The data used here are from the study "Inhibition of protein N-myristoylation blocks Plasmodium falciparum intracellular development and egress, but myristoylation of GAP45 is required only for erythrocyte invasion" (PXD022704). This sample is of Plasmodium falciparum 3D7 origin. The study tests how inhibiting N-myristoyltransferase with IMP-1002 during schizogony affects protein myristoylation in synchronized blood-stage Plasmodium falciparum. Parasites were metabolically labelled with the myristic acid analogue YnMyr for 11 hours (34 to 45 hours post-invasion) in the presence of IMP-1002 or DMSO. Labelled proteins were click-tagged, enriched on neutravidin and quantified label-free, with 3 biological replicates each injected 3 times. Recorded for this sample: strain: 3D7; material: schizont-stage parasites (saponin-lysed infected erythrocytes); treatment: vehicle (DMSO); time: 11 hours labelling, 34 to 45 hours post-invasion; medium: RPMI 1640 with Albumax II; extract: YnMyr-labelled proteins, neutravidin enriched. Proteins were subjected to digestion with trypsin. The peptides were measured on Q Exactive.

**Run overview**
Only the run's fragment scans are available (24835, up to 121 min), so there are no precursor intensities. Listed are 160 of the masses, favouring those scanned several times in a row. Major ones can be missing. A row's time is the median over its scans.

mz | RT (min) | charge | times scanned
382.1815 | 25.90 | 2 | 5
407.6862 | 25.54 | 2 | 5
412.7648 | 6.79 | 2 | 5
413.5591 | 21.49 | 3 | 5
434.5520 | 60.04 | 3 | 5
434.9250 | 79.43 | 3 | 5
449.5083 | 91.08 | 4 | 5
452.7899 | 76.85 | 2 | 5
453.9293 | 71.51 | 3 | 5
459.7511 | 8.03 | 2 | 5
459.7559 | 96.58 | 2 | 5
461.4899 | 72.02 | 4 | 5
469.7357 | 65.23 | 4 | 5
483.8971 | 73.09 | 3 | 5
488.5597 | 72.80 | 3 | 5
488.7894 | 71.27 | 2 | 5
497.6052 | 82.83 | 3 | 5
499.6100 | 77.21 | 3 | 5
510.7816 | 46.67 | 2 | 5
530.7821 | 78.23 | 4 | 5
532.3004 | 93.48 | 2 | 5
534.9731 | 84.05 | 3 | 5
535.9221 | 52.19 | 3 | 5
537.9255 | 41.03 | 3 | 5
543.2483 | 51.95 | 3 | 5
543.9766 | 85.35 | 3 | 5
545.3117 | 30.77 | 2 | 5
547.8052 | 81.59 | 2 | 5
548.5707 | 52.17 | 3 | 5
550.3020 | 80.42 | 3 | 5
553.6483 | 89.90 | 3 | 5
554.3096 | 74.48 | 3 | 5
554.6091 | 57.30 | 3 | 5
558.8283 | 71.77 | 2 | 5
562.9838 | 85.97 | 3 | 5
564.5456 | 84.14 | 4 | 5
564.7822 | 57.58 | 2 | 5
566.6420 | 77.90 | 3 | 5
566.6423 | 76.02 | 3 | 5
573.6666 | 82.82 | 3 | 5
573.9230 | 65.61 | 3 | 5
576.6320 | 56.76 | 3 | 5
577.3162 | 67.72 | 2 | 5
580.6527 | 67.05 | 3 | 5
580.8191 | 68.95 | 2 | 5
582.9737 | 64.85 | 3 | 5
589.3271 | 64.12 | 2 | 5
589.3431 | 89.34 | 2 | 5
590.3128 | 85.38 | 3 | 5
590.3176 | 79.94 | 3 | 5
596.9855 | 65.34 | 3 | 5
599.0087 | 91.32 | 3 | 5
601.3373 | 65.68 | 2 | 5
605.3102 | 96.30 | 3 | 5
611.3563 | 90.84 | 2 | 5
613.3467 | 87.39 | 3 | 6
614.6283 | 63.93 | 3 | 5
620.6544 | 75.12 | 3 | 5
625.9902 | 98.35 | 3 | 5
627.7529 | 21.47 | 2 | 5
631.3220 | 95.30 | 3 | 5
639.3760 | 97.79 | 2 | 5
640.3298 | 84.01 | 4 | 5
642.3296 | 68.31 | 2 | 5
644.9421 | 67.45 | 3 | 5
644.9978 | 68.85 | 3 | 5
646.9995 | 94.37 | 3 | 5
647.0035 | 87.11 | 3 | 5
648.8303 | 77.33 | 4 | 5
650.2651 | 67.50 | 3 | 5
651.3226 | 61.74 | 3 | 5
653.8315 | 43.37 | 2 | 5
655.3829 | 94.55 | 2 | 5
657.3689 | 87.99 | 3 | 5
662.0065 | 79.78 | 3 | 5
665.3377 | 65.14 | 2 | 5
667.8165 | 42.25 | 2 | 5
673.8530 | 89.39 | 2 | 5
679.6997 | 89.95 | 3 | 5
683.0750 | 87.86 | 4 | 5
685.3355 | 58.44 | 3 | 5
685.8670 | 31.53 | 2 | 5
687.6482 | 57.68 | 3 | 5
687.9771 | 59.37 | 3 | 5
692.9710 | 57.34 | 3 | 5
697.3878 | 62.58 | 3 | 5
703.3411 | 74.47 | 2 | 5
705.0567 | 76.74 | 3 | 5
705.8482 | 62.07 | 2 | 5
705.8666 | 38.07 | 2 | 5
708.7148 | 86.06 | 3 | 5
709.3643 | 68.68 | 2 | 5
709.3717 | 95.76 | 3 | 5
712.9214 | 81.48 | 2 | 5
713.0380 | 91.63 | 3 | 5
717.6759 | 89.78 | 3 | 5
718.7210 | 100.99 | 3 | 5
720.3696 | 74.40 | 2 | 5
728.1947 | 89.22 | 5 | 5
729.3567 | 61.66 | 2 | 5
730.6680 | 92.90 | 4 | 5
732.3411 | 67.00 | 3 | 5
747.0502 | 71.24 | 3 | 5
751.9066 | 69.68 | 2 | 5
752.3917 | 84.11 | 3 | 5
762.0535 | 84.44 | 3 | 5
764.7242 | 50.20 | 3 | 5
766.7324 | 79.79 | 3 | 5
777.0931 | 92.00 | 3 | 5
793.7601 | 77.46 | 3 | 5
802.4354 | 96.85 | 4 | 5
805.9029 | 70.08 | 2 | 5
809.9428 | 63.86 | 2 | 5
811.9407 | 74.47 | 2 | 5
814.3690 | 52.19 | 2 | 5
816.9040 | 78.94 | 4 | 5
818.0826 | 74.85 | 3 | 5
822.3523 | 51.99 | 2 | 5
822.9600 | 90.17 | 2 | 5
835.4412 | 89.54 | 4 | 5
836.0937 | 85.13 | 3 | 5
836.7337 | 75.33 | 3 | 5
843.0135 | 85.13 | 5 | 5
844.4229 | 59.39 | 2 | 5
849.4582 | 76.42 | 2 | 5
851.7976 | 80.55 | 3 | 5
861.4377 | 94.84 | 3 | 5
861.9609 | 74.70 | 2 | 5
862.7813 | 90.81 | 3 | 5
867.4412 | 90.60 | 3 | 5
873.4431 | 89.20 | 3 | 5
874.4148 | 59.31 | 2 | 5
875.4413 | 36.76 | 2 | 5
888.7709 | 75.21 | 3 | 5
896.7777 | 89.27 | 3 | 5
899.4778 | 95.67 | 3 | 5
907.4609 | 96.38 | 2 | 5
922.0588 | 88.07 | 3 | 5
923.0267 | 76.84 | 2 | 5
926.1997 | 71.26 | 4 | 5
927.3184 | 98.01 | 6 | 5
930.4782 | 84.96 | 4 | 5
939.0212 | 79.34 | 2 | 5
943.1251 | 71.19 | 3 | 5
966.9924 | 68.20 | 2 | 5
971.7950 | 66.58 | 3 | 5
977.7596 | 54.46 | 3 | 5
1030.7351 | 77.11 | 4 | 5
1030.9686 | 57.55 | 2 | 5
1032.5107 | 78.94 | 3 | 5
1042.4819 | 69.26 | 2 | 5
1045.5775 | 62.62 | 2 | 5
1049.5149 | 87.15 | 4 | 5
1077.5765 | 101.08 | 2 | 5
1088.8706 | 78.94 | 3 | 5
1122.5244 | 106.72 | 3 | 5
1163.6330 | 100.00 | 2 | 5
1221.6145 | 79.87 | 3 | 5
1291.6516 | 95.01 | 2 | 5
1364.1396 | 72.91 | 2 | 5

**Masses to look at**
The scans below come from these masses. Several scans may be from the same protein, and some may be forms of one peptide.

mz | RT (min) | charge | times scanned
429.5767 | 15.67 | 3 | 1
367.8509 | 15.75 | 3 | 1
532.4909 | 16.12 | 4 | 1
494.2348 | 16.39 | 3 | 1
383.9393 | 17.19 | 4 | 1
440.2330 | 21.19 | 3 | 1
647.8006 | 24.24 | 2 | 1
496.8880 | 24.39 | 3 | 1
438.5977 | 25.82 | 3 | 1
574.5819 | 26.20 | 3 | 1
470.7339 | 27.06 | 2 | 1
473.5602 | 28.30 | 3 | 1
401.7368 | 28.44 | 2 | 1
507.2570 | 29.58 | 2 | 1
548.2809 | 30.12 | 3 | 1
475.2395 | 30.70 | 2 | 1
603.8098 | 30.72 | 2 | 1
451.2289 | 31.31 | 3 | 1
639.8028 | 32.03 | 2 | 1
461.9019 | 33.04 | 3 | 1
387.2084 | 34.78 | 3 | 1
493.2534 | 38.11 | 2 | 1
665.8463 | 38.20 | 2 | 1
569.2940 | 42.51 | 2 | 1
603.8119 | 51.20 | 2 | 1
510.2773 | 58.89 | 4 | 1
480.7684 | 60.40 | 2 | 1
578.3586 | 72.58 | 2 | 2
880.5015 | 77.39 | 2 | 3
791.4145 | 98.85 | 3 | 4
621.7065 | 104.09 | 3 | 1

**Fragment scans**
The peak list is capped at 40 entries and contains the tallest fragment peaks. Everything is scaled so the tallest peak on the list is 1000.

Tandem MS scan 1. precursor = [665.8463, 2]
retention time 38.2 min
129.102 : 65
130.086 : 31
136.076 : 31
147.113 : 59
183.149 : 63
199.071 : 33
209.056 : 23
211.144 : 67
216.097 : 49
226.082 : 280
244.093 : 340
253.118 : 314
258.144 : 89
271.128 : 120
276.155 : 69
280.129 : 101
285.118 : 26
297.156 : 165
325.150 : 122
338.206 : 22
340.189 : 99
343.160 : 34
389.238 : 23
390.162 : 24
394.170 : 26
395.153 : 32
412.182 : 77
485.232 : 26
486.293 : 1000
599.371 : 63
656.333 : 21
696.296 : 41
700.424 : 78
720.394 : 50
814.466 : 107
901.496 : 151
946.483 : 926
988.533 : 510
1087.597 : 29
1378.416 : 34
Labelled peaks:
- 147.113: y1 +K
- 276.155: y2 +E
- 389.238: y3 +L
- 486.293: y4 +P
- 599.371: y5 +L
- 700.424: y6 +T
- 814.466: y7 +N
- 901.496: y8 +S
- 988.533: y9 +S
- 1087.597: y10 +V
- 244.093: b2 +EN
- 343.160: b3 +V
- 129.102: y1-18
- 130.086: y1-17
- 258.144: y2-18
- 226.082: b2-18
- 325.150: b3-18
- 412.182: b4-18
- 216.097: a2
- 183.149: internal LP-28
- 211.144: internal LP
- 340.189: internal PLE
- 390.162: internal SSNT
Assignment: ENVSSNTLPLEK, probability 0.99
Source protein: Copper-transporting ATPase (PF3D7_0904900, Q8I3A0)

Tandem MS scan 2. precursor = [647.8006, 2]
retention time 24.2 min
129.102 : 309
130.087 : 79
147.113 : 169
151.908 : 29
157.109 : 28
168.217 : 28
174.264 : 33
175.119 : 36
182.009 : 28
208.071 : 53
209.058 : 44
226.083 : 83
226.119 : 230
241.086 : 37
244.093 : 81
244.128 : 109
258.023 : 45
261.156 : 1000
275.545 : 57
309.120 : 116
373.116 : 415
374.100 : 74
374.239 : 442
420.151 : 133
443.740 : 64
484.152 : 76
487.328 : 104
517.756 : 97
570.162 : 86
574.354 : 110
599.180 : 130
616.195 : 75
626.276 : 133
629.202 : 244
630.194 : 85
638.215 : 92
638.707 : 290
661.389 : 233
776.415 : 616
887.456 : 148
Labelled peaks:
- 147.113: y1 +K
- 261.156: y2 +N
- 374.239: y3 +I
- 487.328: y4 +L
- 574.354: y5 +S
- 661.389: y6 +S
- 776.415: y7 +D
- 244.093: b2 +EN
- 129.102: y1-18
- 130.087: y1-17
- 244.128: y2-17
- 887.456: y8-17
- 443.740: y8-18(2+)
- 226.083: b2-18
- 373.116: b3-18
- 374.100: b3-17
Assignment: ENM[+15.9949]QDSSLINK, probability 0.99
Source protein: Heat shock protein 90, putative (PF3D7_1118200, Q8III6)

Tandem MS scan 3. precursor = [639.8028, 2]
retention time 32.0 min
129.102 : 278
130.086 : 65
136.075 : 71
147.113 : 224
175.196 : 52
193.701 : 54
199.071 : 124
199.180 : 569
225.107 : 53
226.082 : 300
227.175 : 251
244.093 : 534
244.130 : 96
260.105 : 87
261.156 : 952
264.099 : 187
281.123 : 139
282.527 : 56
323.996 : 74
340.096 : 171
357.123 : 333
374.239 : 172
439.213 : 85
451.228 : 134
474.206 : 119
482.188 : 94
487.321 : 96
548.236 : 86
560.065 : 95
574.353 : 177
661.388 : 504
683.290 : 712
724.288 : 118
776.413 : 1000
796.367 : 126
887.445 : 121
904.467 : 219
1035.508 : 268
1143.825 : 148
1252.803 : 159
Against scan 2, the neutral mass is about 16.00 Da lighter. Shared peaks include that scan's b2, y1, y2, y3, y4, y5, y6 and y7.
Labelled peaks:
- 147.113: y1 +K
- 261.156: y2 +N
- 374.239: y3 +I
- 487.321: y4 +L
- 574.353: y5 +S
- 661.388: y6 +S
- 776.413: y7 +D
- 904.467: y8 +Q
- 1035.508: y9 +M
- 244.093: b2 +EN
- 129.102: y1-18
- 130.086: y1-17
- 244.130: y2-17
- 887.445: y8-17
- 226.082: b2-18
- 357.123: b3-18
- 199.180: internal LI-28
- 227.175: internal LI
- 260.105: internal MQ
Assignment: ENMQDSSLINK, probability 0.99
Source protein: Heat shock protein 90, putative (PF3D7_1118200, Q8III6)

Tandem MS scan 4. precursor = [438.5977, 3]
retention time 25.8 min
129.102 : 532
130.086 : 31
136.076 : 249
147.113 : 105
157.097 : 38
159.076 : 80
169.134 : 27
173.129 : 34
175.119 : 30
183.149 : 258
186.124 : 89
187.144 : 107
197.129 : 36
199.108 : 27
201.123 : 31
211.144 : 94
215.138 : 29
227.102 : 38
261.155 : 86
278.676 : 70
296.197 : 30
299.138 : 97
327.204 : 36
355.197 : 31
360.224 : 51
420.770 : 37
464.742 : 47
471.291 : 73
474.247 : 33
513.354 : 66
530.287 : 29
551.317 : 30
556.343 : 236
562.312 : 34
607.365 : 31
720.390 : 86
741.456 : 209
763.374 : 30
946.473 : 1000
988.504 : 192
Labelled peaks:
- 147.113: y1 +K
- 261.155: y2 +N
- 360.224: y3 +V
- 556.343: y5 +PV
- 278.676: y5(2+)
- 741.456: y7 +GK
- 420.770: y8(2+) +V
- 471.291: y9(2+) +T
- 159.076: b2 +TG
- 129.102: y1-18
- 130.086: y1-17
- 355.197: b4-18
- 296.197: internal PVV
Assignment: TGTLTVGKPVVNK, probability 0.99
Source protein: Copper-transporting ATPase (PF3D7_0904900, Q8I3A0)

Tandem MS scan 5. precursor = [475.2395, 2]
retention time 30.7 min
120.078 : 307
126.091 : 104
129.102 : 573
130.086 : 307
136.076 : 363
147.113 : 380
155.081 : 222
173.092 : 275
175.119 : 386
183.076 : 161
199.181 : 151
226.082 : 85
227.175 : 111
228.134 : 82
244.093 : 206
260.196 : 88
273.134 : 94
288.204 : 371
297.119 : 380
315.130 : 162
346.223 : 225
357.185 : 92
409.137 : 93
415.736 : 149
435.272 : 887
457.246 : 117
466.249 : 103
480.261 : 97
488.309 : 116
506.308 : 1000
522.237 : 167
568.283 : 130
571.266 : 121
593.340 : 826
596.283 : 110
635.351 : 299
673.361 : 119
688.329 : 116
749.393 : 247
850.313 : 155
Labelled peaks:
- 175.119: y1 +R
- 288.204: y2 +I
- 435.272: y3 +F
- 506.308: y4 +A
- 635.351: y5 +E
- 749.393: y6 +N
- 315.130: b3 +EAN
- 183.076: b2-18
- 297.119: b3-18
- 173.092: a2
- 226.082: internal NE-18
- 244.093: internal NE
Assignment: EANEAFIR, probability 0.98
Source protein: Atypical protein kinase, ABC-1 family, putative (PF3D7_1414500, A0A144A1E4)

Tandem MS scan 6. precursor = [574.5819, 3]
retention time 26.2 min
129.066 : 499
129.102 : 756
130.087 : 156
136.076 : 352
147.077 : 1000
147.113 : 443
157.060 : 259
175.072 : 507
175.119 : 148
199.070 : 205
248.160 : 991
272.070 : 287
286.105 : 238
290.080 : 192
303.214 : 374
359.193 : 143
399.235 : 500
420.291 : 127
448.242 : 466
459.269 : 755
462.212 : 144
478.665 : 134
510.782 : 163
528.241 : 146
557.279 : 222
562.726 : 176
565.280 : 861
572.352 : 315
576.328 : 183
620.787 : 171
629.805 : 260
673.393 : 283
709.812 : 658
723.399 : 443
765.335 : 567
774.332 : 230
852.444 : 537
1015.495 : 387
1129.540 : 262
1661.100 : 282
Labelled peaks:
- 147.113: y1 +K
- 248.160: y2 +T
- 448.242: y4 +AE
- 576.328: y5 +K
- 723.399: y6 +F
- 852.444: y7 +E
- 1015.495: y8 +Y
- 1129.540: y9 +N
- 565.280: y9(2+)
- 629.805: y10(2+) +E
- 709.812: y11(2+) +C[+57.0215]
- 774.332: y12(2+) +E
- 175.072: b2 +SS
- 129.102: y1-18
- 130.087: y1-17
- 359.193: y3-18
- 620.787: y10-18(2+)
- 765.335: y12-18(2+)
- 157.060: b2-18
- 286.105: b3-18
- 147.077: a2
- 272.070: internal EC[+57.0215]-18
- 290.080: internal EC[+57.0215]
- 136.076: imm(Y)
Assignment: SSEC[+57.0215]ENYEFKAETK, probability 0.99
Source protein: Heat shock protein 90, putative (PF3D7_1118200, Q8III6)

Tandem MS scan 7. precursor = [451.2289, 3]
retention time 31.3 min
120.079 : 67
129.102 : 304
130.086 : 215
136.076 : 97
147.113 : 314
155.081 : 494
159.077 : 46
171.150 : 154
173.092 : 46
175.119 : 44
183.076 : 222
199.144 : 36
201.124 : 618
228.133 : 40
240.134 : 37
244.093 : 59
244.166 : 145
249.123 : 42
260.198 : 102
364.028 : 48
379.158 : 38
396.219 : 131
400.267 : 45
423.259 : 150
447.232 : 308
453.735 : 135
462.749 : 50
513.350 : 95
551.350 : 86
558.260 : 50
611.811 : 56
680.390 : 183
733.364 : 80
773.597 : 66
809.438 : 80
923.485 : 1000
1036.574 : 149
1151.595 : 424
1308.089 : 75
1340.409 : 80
Labelled peaks:
- 147.113: y1 +K
- 260.198: y2 +L
- 423.259: y3 +Y
- 551.350: y4 +K
- 680.390: y5 +E
- 809.438: y6 +E
- 923.485: y7 +N
- 1036.574: y8 +I
- 1151.595: y9 +D
- 611.811: y10(2+) +A
- 129.102: y1-18
- 130.086: y1-17
- 396.219: y6-18(2+)
- 453.735: y7-17(2+)
- 183.076: b2-18
- 173.092: a2
- 228.133: internal IN
- 244.093: internal NE
- 136.076: imm(Y)
Assignment: EADINEEKYLK, probability 0.99
Source protein: Heat shock protein 90, putative (PF3D7_1118200, Q8III6)

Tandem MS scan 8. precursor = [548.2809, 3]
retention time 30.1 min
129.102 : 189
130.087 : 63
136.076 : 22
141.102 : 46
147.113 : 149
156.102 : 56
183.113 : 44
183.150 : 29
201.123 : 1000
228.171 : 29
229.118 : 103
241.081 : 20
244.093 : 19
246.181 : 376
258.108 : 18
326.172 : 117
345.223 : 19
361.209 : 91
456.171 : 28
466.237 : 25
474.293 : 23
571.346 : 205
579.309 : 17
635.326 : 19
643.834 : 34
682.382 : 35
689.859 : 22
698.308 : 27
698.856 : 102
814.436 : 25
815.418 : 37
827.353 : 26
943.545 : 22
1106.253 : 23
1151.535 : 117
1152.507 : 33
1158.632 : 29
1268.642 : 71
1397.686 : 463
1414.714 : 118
Labelled peaks:
- 147.113: y1 +K
- 246.181: y2 +V
- 361.209: y3 +D
- 474.293: y4 +I
- 571.346: y5 +P
- 814.436: y7 +DQ
- 579.309: y10(2+) +NTK
- 643.834: y11(2+) +E
- 1414.714: y12 +Q
- 229.118: b2 +DI
- 129.102: y1-18
- 130.087: y1-17
- 228.171: y2-18
- 682.382: y6-17
- 1268.642: y11-18
- 635.326: y11-17(2+)
- 1397.686: y12-17
- 698.856: y12-18(2+)
- 1151.535: b10-18
- 1152.507: b10-17
- 201.123: a2
- 244.093: internal EN
- 258.108: internal QE
- 326.172: internal PID
Assignment: DIQENTKDQPIDVK, probability 0.99
Source protein: Heat shock protein 90, putative (PF3D7_1118200, Q8III6)

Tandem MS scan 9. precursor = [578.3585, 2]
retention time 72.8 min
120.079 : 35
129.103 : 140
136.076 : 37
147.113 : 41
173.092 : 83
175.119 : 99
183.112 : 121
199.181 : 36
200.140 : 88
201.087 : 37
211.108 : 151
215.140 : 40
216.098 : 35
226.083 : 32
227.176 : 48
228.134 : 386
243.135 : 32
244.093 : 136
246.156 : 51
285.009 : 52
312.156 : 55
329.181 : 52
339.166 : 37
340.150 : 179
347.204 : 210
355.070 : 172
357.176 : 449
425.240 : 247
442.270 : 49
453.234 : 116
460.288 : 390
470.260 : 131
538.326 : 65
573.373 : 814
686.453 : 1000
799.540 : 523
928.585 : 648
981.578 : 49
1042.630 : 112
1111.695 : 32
Labelled peaks:
- 175.119: y1 +R
- 246.156: y2 +A
- 347.204: y3 +T
- 460.288: y4 +L
- 573.373: y5 +L
- 686.453: y6 +L
- 799.540: y7 +L
- 928.585: y8 +E
- 1042.630: y9 +N
- 228.134: b2 +LN
- 357.176: b3 +E
- 470.260: b4 +L
- 211.108: b2-17
- 339.166: b3-18
- 340.150: b3-17
- 453.234: b4-17
- 200.140: a2
- 329.181: a3
- 173.092: internal TA
- 199.181: internal LL-28
- 215.140: internal LT
- 216.098: internal NE-28
- 226.083: internal NE-18
- 227.176: internal LL
- 243.135: internal EL
- 244.093: internal NE
Assignment: LNELLLLTAR, probability 0.99
Source protein: Heat shock protein 90, putative (PF3D7_1118200, Q8III6)

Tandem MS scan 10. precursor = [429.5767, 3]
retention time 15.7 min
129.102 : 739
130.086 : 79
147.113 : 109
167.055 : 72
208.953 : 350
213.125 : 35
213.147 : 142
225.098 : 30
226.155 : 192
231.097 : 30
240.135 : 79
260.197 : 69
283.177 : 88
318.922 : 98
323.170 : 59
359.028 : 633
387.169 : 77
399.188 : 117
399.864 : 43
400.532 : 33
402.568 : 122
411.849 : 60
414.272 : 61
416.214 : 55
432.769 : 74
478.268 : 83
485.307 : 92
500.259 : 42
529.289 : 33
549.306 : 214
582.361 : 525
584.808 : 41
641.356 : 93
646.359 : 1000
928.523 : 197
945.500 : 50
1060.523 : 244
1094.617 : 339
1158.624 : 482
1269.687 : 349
Labelled peaks:
- 147.113: y1 +K
- 260.197: y2 +I
- 478.268: y4 +AM[+15.9949]
- 549.306: y5 +A
- 646.359: y6 +P
- 928.523: y9 +GPK
- 529.289: y10(2+) +E
- 1158.624: y11 +T
- 416.214: b4
- 641.356: b6 +PK
- 129.102: y1-18
- 130.086: y1-17
- 414.272: y4-64
- 485.307: y5-64
- 582.361: y6-64
- 1094.617: y11-64
- 213.125: b2-17
- 399.188: b4-17
- 240.135: internal PAA
- 283.177: internal GPK
- 387.169: internal PAAM[+15.9949]
Assignment: KTEGPKPAAM[+15.9949]IK, probability 0.99
Source protein: 60S ribosomal protein L21 (PF3D7_1426000, Q8ILK3)

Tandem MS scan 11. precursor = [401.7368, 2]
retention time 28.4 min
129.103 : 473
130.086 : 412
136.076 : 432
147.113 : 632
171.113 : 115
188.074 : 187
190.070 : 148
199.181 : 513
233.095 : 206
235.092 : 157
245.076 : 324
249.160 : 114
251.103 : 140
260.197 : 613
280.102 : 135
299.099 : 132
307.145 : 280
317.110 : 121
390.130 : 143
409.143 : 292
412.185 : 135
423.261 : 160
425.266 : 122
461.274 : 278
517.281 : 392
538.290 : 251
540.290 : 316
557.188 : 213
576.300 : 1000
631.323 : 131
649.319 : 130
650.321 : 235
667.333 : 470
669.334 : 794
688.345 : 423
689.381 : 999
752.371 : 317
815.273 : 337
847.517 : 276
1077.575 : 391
Labelled peaks:
- 147.113: y1 +K
- 260.197: y2 +L
- 461.274: y4 +NS
- 576.300: y5 +D
- 689.381: y6 +L
- 129.103: y1-18
- 130.086: y1-17
- 199.181: a2
- 299.099: internal DNS-18
- 317.110: internal DNS
Assignment: ILDNSLK, probability 0.90
Source protein: Copper-transporting ATPase (PF3D7_0904900, Q8I3A0)

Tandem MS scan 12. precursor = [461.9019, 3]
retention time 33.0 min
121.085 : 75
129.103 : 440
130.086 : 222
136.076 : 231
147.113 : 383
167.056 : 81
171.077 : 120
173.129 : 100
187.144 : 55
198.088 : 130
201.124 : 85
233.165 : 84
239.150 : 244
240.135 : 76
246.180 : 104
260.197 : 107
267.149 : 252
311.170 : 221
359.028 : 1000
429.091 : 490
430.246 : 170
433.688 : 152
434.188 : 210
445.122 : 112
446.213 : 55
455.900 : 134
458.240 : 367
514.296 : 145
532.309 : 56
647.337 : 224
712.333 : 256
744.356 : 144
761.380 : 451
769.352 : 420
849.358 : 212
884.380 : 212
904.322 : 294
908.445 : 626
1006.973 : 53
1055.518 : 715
Labelled peaks:
- 147.113: y1 +K
- 532.309: y4 +EQK
- 647.337: y5 +D
- 761.380: y6 +N
- 908.445: y7 +F
- 1055.518: y8 +F
- 129.103: y1-18
- 130.086: y1-17
- 514.296: y4-18
- 744.356: y6-17
- 446.213: y7-17(2+)
- 198.088: b2-18
- 311.170: b3-18
- 458.240: b4-18
- 455.900: parent-18(3+)
- 173.129: internal SI-28
- 201.124: internal SI
Assignment: QSIFFNDEQKK, probability 0.99
Source protein: Heat shock protein 90, putative (PF3D7_1118200, Q8III6)

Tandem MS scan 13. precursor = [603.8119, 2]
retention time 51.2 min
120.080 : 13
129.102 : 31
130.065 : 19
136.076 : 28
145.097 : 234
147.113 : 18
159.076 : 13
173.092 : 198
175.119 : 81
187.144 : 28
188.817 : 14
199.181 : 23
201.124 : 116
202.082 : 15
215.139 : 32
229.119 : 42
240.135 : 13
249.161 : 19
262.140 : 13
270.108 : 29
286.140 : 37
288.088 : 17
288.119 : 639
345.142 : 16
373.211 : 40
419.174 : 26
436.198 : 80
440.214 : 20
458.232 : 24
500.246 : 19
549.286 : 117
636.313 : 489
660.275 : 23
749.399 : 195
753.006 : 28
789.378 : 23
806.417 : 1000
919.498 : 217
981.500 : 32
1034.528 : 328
Labelled peaks:
- 175.119: y1 +R
- 436.198: y3 +C[+57.0215]T
- 549.286: y4 +L
- 636.313: y5 +S
- 749.399: y6 +L
- 806.417: y7 +G
- 919.498: y8 +L
- 1034.528: y9 +D
- 173.092: b2 +TA
- 288.119: b3 +D
- 458.232: b5 +LG
- 419.174: y3-17
- 270.108: b3-18
- 440.214: b5-18
- 145.097: a2
- 201.124: internal LS
- 229.119: internal DL
- 286.140: internal DLG
Assignment: TADLGLSLC[+57.0215]TR, probability 0.99
Source protein: Copper-transporting ATPase (PF3D7_0904900, Q8I3A0)

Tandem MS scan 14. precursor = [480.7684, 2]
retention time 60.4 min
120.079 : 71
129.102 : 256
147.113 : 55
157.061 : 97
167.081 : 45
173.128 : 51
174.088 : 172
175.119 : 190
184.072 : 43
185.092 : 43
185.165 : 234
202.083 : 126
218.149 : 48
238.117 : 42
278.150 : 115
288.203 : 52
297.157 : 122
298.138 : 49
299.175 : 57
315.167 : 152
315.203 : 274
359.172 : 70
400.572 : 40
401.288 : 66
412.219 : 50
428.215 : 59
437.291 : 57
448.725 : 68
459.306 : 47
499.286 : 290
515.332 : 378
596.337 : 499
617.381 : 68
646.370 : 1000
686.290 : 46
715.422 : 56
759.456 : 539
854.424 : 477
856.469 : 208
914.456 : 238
Labelled peaks:
- 175.119: y1 +R
- 288.203: y2 +L
- 401.288: y3 +L
- 515.332: y4 +N
- 646.370: y5 +M
- 759.456: y6 +L
- 202.083: b2 +NS
- 315.167: b3 +L
- 184.072: b2-18
- 297.157: b3-18
- 298.138: b3-17
- 174.088: a2
Assignment: NSLMNLLR, probability 0.99
Source protein: Heat shock protein 90, putative (PF3D7_1118200, Q8III6)

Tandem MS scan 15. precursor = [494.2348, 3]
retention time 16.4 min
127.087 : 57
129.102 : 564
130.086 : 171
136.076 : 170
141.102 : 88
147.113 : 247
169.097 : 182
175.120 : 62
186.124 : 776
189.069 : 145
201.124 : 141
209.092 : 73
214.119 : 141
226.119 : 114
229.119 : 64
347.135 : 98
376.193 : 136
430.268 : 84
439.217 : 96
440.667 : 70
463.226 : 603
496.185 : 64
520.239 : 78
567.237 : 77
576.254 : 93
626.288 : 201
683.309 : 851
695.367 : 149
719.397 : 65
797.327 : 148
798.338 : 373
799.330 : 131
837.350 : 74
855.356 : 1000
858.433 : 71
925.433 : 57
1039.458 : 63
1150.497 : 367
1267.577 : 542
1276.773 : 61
Labelled peaks:
- 147.113: y1 +K
- 439.217: y3 +YE
- 797.327: y6 +NDE
- 925.433: y7 +K
- 463.226: y7(2+)
- 1039.458: y8 +N
- 520.239: y8(2+)
- 1267.577: y10 +VE
- 214.119: b2 +NV
- 129.102: y1-18
- 130.086: y1-17
- 1150.497: y9-18
- 576.254: y9-17(2+)
- 186.124: a2
- 201.124: internal VE-28
- 229.119: internal VE
- 136.076: imm(Y)
Assignment: NVVENKNDEYEK, probability 0.99
Source protein: Heat shock protein 90, putative (PF3D7_1118200, Q8III6)
Likely also present: MGDGYSSNR [z=2] - y1 175.120, b2 189.069, y3 376.193, y5 626.288, y6 683.309, y7 798.338, y8 855.356

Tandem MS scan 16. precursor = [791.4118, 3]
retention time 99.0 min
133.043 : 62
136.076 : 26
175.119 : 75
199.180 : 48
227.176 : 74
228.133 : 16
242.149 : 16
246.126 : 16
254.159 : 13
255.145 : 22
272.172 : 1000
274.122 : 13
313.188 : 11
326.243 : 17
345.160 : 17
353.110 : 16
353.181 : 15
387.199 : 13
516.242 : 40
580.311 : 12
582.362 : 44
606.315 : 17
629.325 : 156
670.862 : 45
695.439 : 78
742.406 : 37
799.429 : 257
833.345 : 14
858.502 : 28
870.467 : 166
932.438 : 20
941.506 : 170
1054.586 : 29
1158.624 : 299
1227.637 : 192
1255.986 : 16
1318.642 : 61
Labelled peaks:
- 175.119: y1 +R
- 272.172: y2 +P
- 387.199: y3 +D
- 516.242: y4 +E
- 629.325: y5 +L
- 742.406: y6 +I
- 799.429: y7 +G
- 870.467: y8 +A
- 941.506: y9 +A
- 1054.586: y10 +I
- 227.176: b2 +LL
- 326.243: b3 +V
- 582.362: b5 +QQ
- 695.439: b6 +L
- 858.502: b7 +Y
- 1158.624: b10 +DNA
- 1318.642: b11 +C[+57.0215]
- 254.159: y2-18
- 255.145: y2-17
- 199.180: a2
- 228.133: internal VQ
- 242.149: internal QL
- 246.126: internal C[+57.0215]I-28
- 274.122: internal C[+57.0215]I
- 313.188: internal IAAG
- 345.160: internal AC[+57.0215]I
- 133.043: imm(C(cam))
- 136.076: imm(Y)
Assignment: LLVQQLYDNAC[+57.0215]IAAGILEDPR, probability 0.99
Source protein: Heat shock protein 90, putative (PF3D7_1118200, Q8III6)

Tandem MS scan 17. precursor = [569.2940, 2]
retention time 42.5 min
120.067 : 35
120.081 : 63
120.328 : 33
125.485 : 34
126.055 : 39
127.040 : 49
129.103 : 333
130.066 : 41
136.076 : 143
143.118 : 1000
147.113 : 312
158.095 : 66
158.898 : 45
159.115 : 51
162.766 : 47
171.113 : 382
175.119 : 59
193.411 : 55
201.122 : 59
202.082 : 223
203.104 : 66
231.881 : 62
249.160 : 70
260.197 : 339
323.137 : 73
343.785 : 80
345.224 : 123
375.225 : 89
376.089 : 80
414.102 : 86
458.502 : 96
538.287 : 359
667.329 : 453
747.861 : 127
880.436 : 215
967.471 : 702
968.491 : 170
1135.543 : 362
Labelled peaks:
- 147.113: y1 +K
- 260.197: y2 +L
- 375.225: y3 +D
- 538.287: y4 +Y
- 667.329: y5 +E
- 880.436: y7 +NV
- 967.471: y8 +S
- 171.113: b2 +GI
- 129.103: y1-18
- 143.118: a2
- 201.122: internal IS
- 202.082: internal SN
- 136.076: imm(Y)
Assignment: GISNVEYDLK, probability 0.99
Source protein: Copper-transporting ATPase (PF3D7_0904900, Q8I3A0)

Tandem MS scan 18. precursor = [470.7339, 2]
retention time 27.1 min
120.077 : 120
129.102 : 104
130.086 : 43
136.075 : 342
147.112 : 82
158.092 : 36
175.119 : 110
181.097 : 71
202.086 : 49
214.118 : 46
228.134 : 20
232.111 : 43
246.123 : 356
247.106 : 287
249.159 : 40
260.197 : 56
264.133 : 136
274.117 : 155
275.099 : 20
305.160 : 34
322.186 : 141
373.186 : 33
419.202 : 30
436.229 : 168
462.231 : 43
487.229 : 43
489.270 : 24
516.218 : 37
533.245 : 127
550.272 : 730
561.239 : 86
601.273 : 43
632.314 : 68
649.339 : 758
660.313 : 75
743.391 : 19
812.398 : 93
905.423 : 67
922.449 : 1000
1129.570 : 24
Labelled peaks:
- 175.119: y1 +R
- 322.186: y2 +F
- 436.229: y3 +N
- 550.272: y4 +N
- 649.339: y5 +V
- 812.398: y6 +Y
- 158.092: y1-17
- 305.160: y2-17
- 419.202: y3-17
- 533.245: y4-17
- 632.314: y5-17
- 274.117: b2-18
- 275.099: b2-17
- 373.186: b3-18
- 487.229: b4-18
- 601.273: b5-18
- 264.133: a2
- 214.118: internal VN
- 136.075: imm(Y)
Assignment: QYVNNFR, probability 0.99
Source protein: Heat shock protein 90, putative (PF3D7_1118200, Q8III6)

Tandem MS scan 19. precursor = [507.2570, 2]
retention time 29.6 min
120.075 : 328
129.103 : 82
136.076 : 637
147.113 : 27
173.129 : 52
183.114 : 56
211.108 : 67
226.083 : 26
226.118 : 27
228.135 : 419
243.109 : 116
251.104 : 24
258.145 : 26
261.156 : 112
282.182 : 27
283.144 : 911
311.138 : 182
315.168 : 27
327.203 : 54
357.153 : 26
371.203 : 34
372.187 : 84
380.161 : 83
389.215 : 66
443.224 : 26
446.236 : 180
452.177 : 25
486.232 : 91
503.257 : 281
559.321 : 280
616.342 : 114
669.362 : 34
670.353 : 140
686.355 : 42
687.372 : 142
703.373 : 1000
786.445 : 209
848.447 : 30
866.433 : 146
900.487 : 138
Labelled peaks:
- 147.113: y1 +K
- 261.156: y2 +N
- 389.215: y3 +Q
- 503.257: y4 +N
- 616.342: y5 +I
- 703.373: y6 +S
- 866.433: y7 +Y
- 311.138: b2 +FY
- 129.103: y1-18
- 371.203: y3-18
- 372.187: y3-17
- 486.232: y4-17
- 380.161: b3-18
- 283.144: a2
- 228.135: internal IN
- 243.109: internal NQ
- 251.104: internal YS
- 315.168: internal SIN
- 357.153: internal NQN
- 443.224: internal SINQ
- 136.076: imm(Y)
Assignment: FYSINQNK, probability 0.99
Source protein: Heat shock protein 90, putative (PF3D7_1118200, Q8III6)

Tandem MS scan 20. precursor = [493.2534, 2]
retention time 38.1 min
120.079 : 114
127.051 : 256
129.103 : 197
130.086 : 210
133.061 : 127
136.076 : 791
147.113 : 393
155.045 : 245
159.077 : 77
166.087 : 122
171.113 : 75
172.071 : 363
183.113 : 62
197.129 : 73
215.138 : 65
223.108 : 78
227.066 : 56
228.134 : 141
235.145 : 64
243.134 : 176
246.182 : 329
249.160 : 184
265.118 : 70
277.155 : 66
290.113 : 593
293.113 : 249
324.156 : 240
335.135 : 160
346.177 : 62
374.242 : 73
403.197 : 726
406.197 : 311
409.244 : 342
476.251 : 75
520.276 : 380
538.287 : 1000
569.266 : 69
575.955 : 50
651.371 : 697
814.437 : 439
Labelled peaks:
- 147.113: y1 +K
- 246.182: y2 +V
- 409.244: y3 +Y
- 538.287: y4 +E
- 651.371: y5 +I
- 814.437: y6 +Y
- 172.071: b2 +GN
- 335.135: b3 +Y
- 129.103: y1-18
- 130.086: y1-17
- 520.276: y4-18
- 155.045: b2-17
- 215.138: internal IE-28
- 243.134: internal IE
- 249.160: internal YI-28
- 265.118: internal EY-28
- 277.155: internal YI
- 293.113: internal EY
- 406.197: internal YIE
- 136.076: imm(Y)
Assignment: GNYIEYVK, probability 0.99
Source protein: Copper-transporting ATPase (PF3D7_0904900, Q8I3A0)

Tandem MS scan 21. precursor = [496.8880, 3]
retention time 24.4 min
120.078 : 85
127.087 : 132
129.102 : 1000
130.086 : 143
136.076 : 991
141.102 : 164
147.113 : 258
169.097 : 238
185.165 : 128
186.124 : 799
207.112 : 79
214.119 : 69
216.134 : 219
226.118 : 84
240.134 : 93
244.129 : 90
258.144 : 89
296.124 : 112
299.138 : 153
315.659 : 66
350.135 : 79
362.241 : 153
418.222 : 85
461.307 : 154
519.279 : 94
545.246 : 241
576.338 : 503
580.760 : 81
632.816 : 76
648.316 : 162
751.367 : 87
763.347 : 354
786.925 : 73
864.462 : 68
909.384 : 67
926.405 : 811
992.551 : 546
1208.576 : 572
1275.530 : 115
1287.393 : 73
Labelled peaks:
- 147.113: y1 +K
- 519.279: y4 +DKE
- 648.316: y5 +E
- 763.347: y6 +D
- 926.405: y7 +Y
- 545.246: y8(2+) +Y
- 580.760: y9(2+) +A
- 1275.530: y10 +D
- 214.119: b2 +NV
- 129.102: y1-18
- 130.086: y1-17
- 258.144: y2-18
- 315.659: y5-18(2+)
- 909.384: y7-17
- 186.124: a2
- 216.134: internal DK-28
- 244.129: internal DK
- 350.135: internal DAY
- 136.076: imm(Y)
Assignment: NVDAYYDEDKEK, probability 0.99
Source protein: Copper-transporting ATPase (PF3D7_0904900, Q8I3A0)

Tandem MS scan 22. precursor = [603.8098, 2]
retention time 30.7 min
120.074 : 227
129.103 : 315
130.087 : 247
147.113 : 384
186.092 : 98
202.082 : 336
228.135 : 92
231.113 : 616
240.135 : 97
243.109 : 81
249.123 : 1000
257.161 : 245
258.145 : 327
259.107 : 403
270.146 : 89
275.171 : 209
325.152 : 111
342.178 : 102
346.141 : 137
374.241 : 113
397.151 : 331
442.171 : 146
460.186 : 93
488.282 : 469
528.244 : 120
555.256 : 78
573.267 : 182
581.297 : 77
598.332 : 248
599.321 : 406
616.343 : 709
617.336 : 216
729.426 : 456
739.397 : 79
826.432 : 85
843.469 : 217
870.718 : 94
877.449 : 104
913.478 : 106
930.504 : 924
Labelled peaks:
- 147.113: y1 +K
- 275.171: y2 +Q
- 374.241: y3 +V
- 488.282: y4 +N
- 616.343: y5 +Q
- 729.426: y6 +I
- 843.469: y7 +N
- 930.504: y8 +S
- 129.103: y1-18
- 130.087: y1-17
- 257.161: y2-18
- 258.145: y2-17
- 599.321: y5-17
- 913.478: y8-17
- 259.107: b2-18
- 346.141: b3-18
- 460.186: b4-18
- 573.267: b5-18
- 249.123: a2
- 202.082: internal SN
- 228.135: internal NI
- 243.109: internal QN
- 342.178: internal QNV
Assignment: EFSNIQNVQK, probability 0.99
Source protein: Heat shock protein 90, putative (PF3D7_1118200, Q8III6)

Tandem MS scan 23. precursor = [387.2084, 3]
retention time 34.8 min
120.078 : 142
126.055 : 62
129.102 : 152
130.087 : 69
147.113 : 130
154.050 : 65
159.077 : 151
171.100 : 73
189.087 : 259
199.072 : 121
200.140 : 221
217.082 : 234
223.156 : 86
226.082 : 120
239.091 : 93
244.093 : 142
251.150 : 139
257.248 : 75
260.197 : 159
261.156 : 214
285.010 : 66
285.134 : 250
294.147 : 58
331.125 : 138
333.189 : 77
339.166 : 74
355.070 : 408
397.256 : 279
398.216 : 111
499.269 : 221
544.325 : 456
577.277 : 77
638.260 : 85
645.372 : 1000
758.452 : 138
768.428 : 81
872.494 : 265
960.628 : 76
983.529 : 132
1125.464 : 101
Labelled peaks:
- 147.113: y1 +K
- 260.197: y2 +I
- 397.256: y3 +H
- 544.325: y4 +F
- 645.372: y5 +T
- 758.452: y6 +I
- 872.494: y7 +N
- 159.077: b2 +AS
- 129.102: y1-18
- 130.087: y1-17
- 983.529: y8-18
- 189.087: internal SE-28
- 199.072: internal SE-18
- 217.082: internal SE
- 223.156: internal HI-28
- 226.082: internal EN-18
- 244.093: internal EN
- 251.150: internal HI
- 285.134: internal FH
- 331.125: internal SEN
- 398.216: internal FHI
- 499.269: internal ITFH
Assignment: ASENITFHIK, probability 0.99
Source protein: Heat shock protein 90, putative (PF3D7_1118200, Q8III6)

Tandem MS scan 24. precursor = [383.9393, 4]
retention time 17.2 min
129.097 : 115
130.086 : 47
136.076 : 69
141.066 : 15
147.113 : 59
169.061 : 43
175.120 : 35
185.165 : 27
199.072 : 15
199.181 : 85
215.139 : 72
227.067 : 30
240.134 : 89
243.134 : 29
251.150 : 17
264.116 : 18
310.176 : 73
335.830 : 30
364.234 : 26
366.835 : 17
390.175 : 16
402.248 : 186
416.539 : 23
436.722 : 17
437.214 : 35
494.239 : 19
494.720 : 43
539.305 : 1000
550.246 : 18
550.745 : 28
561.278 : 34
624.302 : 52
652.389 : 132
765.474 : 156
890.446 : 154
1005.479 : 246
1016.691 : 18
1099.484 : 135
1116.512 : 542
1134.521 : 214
Labelled peaks:
- 147.113: y1 +K
- 310.176: y2 +Y
- 561.278: y4 +NH
- 890.446: y7 +SNK
- 1005.479: y8 +D
- 335.830: y8(3+)
- 1134.521: y9 +E
- 624.302: y10(2+) +L
- 416.539: y10(3+)
- 130.086: y1-17
- 436.722: y7-18(2+)
- 437.214: y7-17(2+)
- 494.239: y8-18(2+)
- 494.720: y8-17(2+)
- 1116.512: y9-18
- 169.061: b2-18
- 215.139: internal LE-28
- 243.134: internal LE
- 136.076: imm(Y)
Assignment: EGVLEDSNKNHYK, probability 0.99
Source protein: Heat shock protein 90, putative (PF3D7_1118200, Q8III6)

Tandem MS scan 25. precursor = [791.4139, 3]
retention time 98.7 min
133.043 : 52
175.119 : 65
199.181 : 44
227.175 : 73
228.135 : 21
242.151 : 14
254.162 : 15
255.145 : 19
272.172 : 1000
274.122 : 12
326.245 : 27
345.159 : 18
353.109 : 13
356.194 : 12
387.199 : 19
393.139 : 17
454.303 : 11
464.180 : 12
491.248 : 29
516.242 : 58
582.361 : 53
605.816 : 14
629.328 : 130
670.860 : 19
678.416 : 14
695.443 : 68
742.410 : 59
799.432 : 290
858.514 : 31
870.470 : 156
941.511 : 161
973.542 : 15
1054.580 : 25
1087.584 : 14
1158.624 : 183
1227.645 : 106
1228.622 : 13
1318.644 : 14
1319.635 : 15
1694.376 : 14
Same precursor as scan 16 and at about the same time. The peaks in common include that scan's y2, y3, y4, y5, y6, y7, y8 and y9.
Labelled peaks:
- 175.119: y1 +R
- 272.172: y2 +P
- 387.199: y3 +D
- 516.242: y4 +E
- 629.328: y5 +L
- 742.410: y6 +I
- 799.432: y7 +G
- 870.470: y8 +A
- 941.511: y9 +A
- 227.175: b2 +LL
- 326.245: b3 +V
- 454.303: b4 +Q
- 582.361: b5 +Q
- 695.443: b6 +L
- 858.514: b7 +Y
- 973.542: b8 +D
- 1087.584: b9 +N
- 1158.624: b10 +A
- 1318.644: b11 +C[+57.0215]
- 254.162: y2-18
- 255.145: y2-17
- 678.416: b6-17
- 199.181: a2
- 228.135: internal VQ
- 242.151: internal QL
- 274.122: internal C[+57.0215]I
- 345.159: internal AC[+57.0215]I
- 356.194: internal VQQ
- 393.139: internal YDN
- 464.180: internal YDNA
- 133.043: imm(C(cam))
Assignment: LLVQQLYDNAC[+57.0215]IAAGILEDPR, probability 0.99
Source protein: Heat shock protein 90, putative (PF3D7_1118200, Q8III6)

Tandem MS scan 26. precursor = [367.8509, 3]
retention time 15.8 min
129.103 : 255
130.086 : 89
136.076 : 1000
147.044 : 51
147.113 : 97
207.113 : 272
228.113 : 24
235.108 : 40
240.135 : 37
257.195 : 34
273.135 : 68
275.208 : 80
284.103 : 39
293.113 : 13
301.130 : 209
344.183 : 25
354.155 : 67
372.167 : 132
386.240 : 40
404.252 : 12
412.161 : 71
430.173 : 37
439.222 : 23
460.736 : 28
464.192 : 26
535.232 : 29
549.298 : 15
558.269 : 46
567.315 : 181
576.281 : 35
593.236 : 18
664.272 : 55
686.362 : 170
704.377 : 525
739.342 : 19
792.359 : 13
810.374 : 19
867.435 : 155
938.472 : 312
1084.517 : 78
Labelled peaks:
- 147.113: y1 +K
- 275.208: y2 +K
- 404.252: y3 +E
- 567.315: y4 +Y
- 704.377: y5 +H
- 867.435: y6 +Y
- 938.472: y7 +A
- 235.108: b2 +YA
- 535.232: b4 +YH
- 129.103: y1-18
- 130.086: y1-17
- 257.195: y2-18
- 386.240: y3-18
- 549.298: y4-18
- 686.362: y5-18
- 344.183: y5-17(2+)
- 460.736: y7-18(2+)
- 207.113: a2
- 273.135: internal YH-28
- 293.113: internal YE
- 301.130: internal YH
- 372.167: internal AYH
- 412.161: internal HYE-18
- 430.173: internal HYE
- 464.192: internal YHY
- 558.269: internal HYEK
- 593.236: internal YHYE
- 136.076: imm(Y)
Assignment: YAYHYEKK, probability 0.99
Source protein: Heat shock protein 90, putative (PF3D7_1118200, Q8III6)

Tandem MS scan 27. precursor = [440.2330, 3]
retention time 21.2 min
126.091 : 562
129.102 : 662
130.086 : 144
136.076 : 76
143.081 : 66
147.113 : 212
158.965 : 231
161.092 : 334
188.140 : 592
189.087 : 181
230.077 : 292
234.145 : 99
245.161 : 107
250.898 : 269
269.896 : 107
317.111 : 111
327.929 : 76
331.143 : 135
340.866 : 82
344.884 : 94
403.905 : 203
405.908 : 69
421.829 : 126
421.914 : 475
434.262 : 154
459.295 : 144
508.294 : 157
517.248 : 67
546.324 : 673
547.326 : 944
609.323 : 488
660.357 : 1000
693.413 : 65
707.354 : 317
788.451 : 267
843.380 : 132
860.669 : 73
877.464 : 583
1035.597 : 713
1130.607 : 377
Labelled peaks:
- 147.113: y1 +K
- 234.145: y2 +S
- 434.262: y4 +SL
- 660.357: y6 +PE
- 788.451: y7 +K
- 508.294: y9(2+) +NI
- 1130.607: y10 +D
- 609.323: y11(2+) +S
- 189.087: b2 +TS
- 129.102: y1-18
- 130.086: y1-17
- 161.092: a2
- 317.111: internal SDN
Assignment: TSDNIKPESLSK, probability 0.99
Source protein: Heat shock protein 90, putative (PF3D7_1118200, Q8III6)

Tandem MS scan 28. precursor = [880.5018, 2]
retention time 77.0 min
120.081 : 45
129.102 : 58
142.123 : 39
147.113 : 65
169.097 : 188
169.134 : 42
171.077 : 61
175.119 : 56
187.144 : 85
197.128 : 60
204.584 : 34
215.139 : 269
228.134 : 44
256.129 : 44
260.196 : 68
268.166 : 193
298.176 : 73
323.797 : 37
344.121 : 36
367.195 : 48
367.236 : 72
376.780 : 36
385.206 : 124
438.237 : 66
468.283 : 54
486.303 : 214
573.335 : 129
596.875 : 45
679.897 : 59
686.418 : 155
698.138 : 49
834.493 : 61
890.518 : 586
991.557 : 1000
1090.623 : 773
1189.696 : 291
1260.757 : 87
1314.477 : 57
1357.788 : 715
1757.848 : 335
Labelled peaks:
- 175.119: y1 +R
- 486.303: y4 +PTL
- 573.335: y5 +S
- 686.418: y6 +L
- 890.518: y8 +GF
- 991.557: y9 +T
- 1090.623: y10 +V
- 1189.696: y11 +V
- 1357.788: y13 +PA
- 215.139: b2 +LT
- 197.128: b2-18
- 298.176: b3-18
- 385.206: b4-18
- 187.144: a2
- 169.097: internal PA
- 256.129: internal SPA
- 268.166: internal PAV
- 367.236: internal PAVV
- 468.283: internal PAVVT
- 120.081: imm(F)
Assignment: LTTSPAVVTGFLSPTLR, probability 0.99
Source protein: Heat shock protein 90, putative (PF3D7_1118200, Q8III6)

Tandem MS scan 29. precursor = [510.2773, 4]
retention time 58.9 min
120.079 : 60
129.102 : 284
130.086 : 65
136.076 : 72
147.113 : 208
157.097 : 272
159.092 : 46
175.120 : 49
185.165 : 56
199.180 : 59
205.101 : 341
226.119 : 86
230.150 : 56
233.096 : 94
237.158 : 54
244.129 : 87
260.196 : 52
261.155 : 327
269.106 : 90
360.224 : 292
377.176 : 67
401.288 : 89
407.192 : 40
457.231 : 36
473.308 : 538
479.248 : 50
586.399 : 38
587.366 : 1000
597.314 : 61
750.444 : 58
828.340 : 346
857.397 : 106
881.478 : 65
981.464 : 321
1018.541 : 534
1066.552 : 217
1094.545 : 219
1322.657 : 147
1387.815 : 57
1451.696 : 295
Labelled peaks:
- 147.113: y1 +K
- 261.155: y2 +N
- 360.224: y3 +V
- 473.308: y4 +L
- 237.158: y4(2+)
- 230.150: b2 +TK
- 981.464: b8
- 1094.545: b9 +I
- 597.314: b10(2+) +V
- 1322.657: b11 +E
- 1451.696: b12 +E
- 129.102: y1-18
- 130.086: y1-17
- 244.129: y2-17
- 1066.552: a9
Assignment: TKELNEEHIVEEILVNK picked at isotope +1, probability 0.99
Source protein: Heat shock protein 90, putative (PF3D7_1118200, Q8III6)

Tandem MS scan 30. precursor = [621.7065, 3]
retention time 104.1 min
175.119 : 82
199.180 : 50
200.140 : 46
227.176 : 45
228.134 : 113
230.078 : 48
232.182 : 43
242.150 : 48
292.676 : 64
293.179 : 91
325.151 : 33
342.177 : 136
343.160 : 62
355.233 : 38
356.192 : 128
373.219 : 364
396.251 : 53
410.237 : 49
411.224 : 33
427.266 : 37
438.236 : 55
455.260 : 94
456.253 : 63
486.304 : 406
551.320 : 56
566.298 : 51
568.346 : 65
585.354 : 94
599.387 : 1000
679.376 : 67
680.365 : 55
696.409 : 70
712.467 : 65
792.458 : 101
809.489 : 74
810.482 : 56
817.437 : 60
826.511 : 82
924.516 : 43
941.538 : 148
Labelled peaks:
- 175.119: y1 +R
- 373.219: y3 +PT
- 486.304: y4 +I
- 599.387: y5 +I
- 712.467: y6 +I
- 826.511: y7 +N
- 941.538: y8 +D
- 228.134: b2 +LN
- 342.177: b3 +N
- 455.260: b4 +L
- 568.346: b5 +I
- 696.409: b6 +Q
- 809.489: b7 +I
- 356.192: y3-17
- 924.516: y8-17
- 325.151: b3-17
- 438.236: b4-17
- 551.320: b5-17
- 679.376: b6-17
- 792.458: b7-17
- 200.140: a2
- 427.266: a4
- 199.180: internal LI-28
- 227.176: internal LI
- 230.078: internal DN
- 242.150: internal IQ
- 343.160: internal IDN
- 355.233: internal LIQ
Assignment: LNNLIQIIDNIIIPTR, probability 0.99
Source protein: Elongation factor Tu, apicoplast (tufA, Q25820)

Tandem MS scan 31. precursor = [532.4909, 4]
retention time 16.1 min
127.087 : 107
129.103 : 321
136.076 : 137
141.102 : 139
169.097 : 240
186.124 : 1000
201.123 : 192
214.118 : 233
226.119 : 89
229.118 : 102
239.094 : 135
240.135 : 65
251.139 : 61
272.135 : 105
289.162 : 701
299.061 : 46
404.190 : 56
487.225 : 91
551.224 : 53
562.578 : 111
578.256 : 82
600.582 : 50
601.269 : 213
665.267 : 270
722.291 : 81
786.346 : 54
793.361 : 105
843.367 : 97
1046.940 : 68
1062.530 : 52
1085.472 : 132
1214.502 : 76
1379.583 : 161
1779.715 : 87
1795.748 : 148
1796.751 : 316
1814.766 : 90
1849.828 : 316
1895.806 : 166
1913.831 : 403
Compared with scan 15, this peptide measures about 646.25 Da heavier. The peaks in common include that scan's b2. Moved by the same mass, divided by the ion's charge: scan 15's y1 to 793.361 (y6 here), y3 to 1085.472 (y8 here), y7(2+) to 786.346 (y12(2+) here), y8(2+) to 843.367 (y13(2+) here), y10 to 1913.831 (y15 here).
Labelled peaks:
- 289.162: y2 +NR
- 404.190: y3 +D
- 551.224: y4 +M[+15.9949]
- 665.267: y5 +N
- 793.361: y6 +K
- 1085.472: y8 +YE
- 1214.502: y9 +E
- 722.291: y11(2+) +ND
- 786.346: y12(2+) +K
- 843.367: y13(2+) +N
- 562.578: y13(3+)
- 1814.766: y14 +E
- 1913.831: y15 +V
- 214.118: b2 +NV
- 272.135: y2-17
- 487.225: y4-64
- 601.269: y5-64
- 1379.583: y11-64
- 1796.751: y14-18
- 1849.828: y15-64
- 1895.806: y15-18
- 186.124: a2
- 201.123: internal VE-28
- 229.118: internal VE
- 136.076: imm(Y)
Assignment: NVVENKNDEYEKNM[+15.9949]DNR, probability 0.99
Source protein: Heat shock protein 90, putative (PF3D7_1118200, Q8III6)

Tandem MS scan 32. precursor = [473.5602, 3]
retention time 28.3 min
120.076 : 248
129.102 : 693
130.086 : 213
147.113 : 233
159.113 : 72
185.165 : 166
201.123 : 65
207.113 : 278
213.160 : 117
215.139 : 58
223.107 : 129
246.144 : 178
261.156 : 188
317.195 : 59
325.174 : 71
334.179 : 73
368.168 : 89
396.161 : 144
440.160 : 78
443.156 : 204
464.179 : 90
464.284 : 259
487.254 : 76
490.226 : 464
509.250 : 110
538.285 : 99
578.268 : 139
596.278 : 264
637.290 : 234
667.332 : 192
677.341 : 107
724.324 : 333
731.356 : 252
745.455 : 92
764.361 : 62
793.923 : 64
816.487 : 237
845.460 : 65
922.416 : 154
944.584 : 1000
Labelled peaks:
- 147.113: y1 +K
- 261.156: y2 +N
- 490.226: y4 +ND
- 637.290: y5 +F
- 724.324: y6 +S
- 396.161: b4
- 509.250: b5 +L
- 596.278: b6 +S
- 129.102: y1-18
- 130.086: y1-17
- 578.268: b6-18
- 677.341: b7-18
- 764.361: b8-18
- 368.168: a4
- 334.179: internal VSF
- 464.179: internal SFND
Assignment: SGNHLSVSFNDNK, probability 0.99
Source protein: Copper-transporting ATPase (PF3D7_0904900, Q8I3A0)

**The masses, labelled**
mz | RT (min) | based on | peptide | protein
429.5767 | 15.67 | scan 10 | KTEGPKPAAM[+15.9949]IK | 60S ribosomal protein L21 (Q8ILK3)
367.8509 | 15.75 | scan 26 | YAYHYEKK | Heat shock protein 90, putative (Q8III6)
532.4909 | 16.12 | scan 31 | NVVENKNDEYEKNM[+15.9949]DNR | Heat shock protein 90, putative (Q8III6)
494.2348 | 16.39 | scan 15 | NVVENKNDEYEK | Heat shock protein 90, putative (Q8III6)
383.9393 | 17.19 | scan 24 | EGVLEDSNKNHYK | Heat shock protein 90, putative (Q8III6)
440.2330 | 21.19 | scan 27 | TSDNIKPESLSK | Heat shock protein 90, putative (Q8III6)
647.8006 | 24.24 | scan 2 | ENM[+15.9949]QDSSLINK | Heat shock protein 90, putative (Q8III6)
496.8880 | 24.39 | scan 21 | NVDAYYDEDKEK | Copper-transporting ATPase (Q8I3A0)
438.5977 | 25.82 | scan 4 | TGTLTVGKPVVNK | Copper-transporting ATPase (Q8I3A0)
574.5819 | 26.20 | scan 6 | SSEC[+57.0215]ENYEFKAETK | Heat shock protein 90, putative (Q8III6)
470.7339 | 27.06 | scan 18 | QYVNNFR | Heat shock protein 90, putative (Q8III6)
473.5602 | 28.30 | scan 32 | SGNHLSVSFNDNK | Copper-transporting ATPase (Q8I3A0)
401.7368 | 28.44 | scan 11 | ILDNSLK | Copper-transporting ATPase (Q8I3A0)
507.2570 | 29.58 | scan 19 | FYSINQNK | Heat shock protein 90, putative (Q8III6)
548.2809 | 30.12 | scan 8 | DIQENTKDQPIDVK | Heat shock protein 90, putative (Q8III6)
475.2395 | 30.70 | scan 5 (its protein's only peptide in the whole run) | EANEAFIR | Atypical protein kinase, ABC-1 family, putative (A0A144A1E4) (rests on one peptide)
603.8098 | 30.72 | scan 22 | EFSNIQNVQK | Heat shock protein 90, putative (Q8III6)
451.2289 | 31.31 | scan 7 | EADINEEKYLK | Heat shock protein 90, putative (Q8III6)
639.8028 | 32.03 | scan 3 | ENMQDSSLINK | Heat shock protein 90, putative (Q8III6)
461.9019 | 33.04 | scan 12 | QSIFFNDEQKK | Heat shock protein 90, putative (Q8III6)
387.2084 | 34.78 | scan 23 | ASENITFHIK | Heat shock protein 90, putative (Q8III6)
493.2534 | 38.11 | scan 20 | GNYIEYVK | Copper-transporting ATPase (Q8I3A0)
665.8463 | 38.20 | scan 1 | ENVSSNTLPLEK | Copper-transporting ATPase (Q8I3A0)
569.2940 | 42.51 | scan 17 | GISNVEYDLK | Copper-transporting ATPase (Q8I3A0)
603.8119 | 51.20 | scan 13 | TADLGLSLC[+57.0215]TR | Copper-transporting ATPase (Q8I3A0)
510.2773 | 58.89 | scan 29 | TKELNEEHIVEEILVNK picked at isotope +1 | Heat shock protein 90, putative (Q8III6)
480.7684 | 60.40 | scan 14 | NSLMNLLR | Heat shock protein 90, putative (Q8III6)
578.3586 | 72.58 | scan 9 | LNELLLLTAR | Heat shock protein 90, putative (Q8III6)
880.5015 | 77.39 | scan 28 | LTTSPAVVTGFLSPTLR | Heat shock protein 90, putative (Q8III6)
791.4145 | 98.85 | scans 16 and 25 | LLVQQLYDNAC[+57.0215]IAAGILEDPR | Heat shock protein 90, putative (Q8III6)
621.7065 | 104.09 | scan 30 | LNNLIQIIDNIIIPTR | tufA

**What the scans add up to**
- Scans 1, 4, 11, 13, 17, 20, 21 and 32: 8 peptides of Copper-transporting ATPase (PF3D7_0904900, Q8I3A0). These scans cover residues 508-517, 544-555, 1810-1817, 1943-1955, 1974-1986, 2167-2173, 2424-2435 and 2465-2475 of its 2568 residues.
- Scans 2, 3, 6, 7, 8, 9, 12, 14, 15, 16, 18, 19, 22, 23, 24, 25, 26, 27, 28, 29 and 31: 19 peptides of Heat shock protein 90, putative (PF3D7_1118200, Q8III6). These scans cover residues 67-80, 123-132, 285-294, 390-418, 438-454, 566-576, 592-602, 613-641, 647-653, 736-746, 769-785, 842-862 and 868-899 of its 930 residues.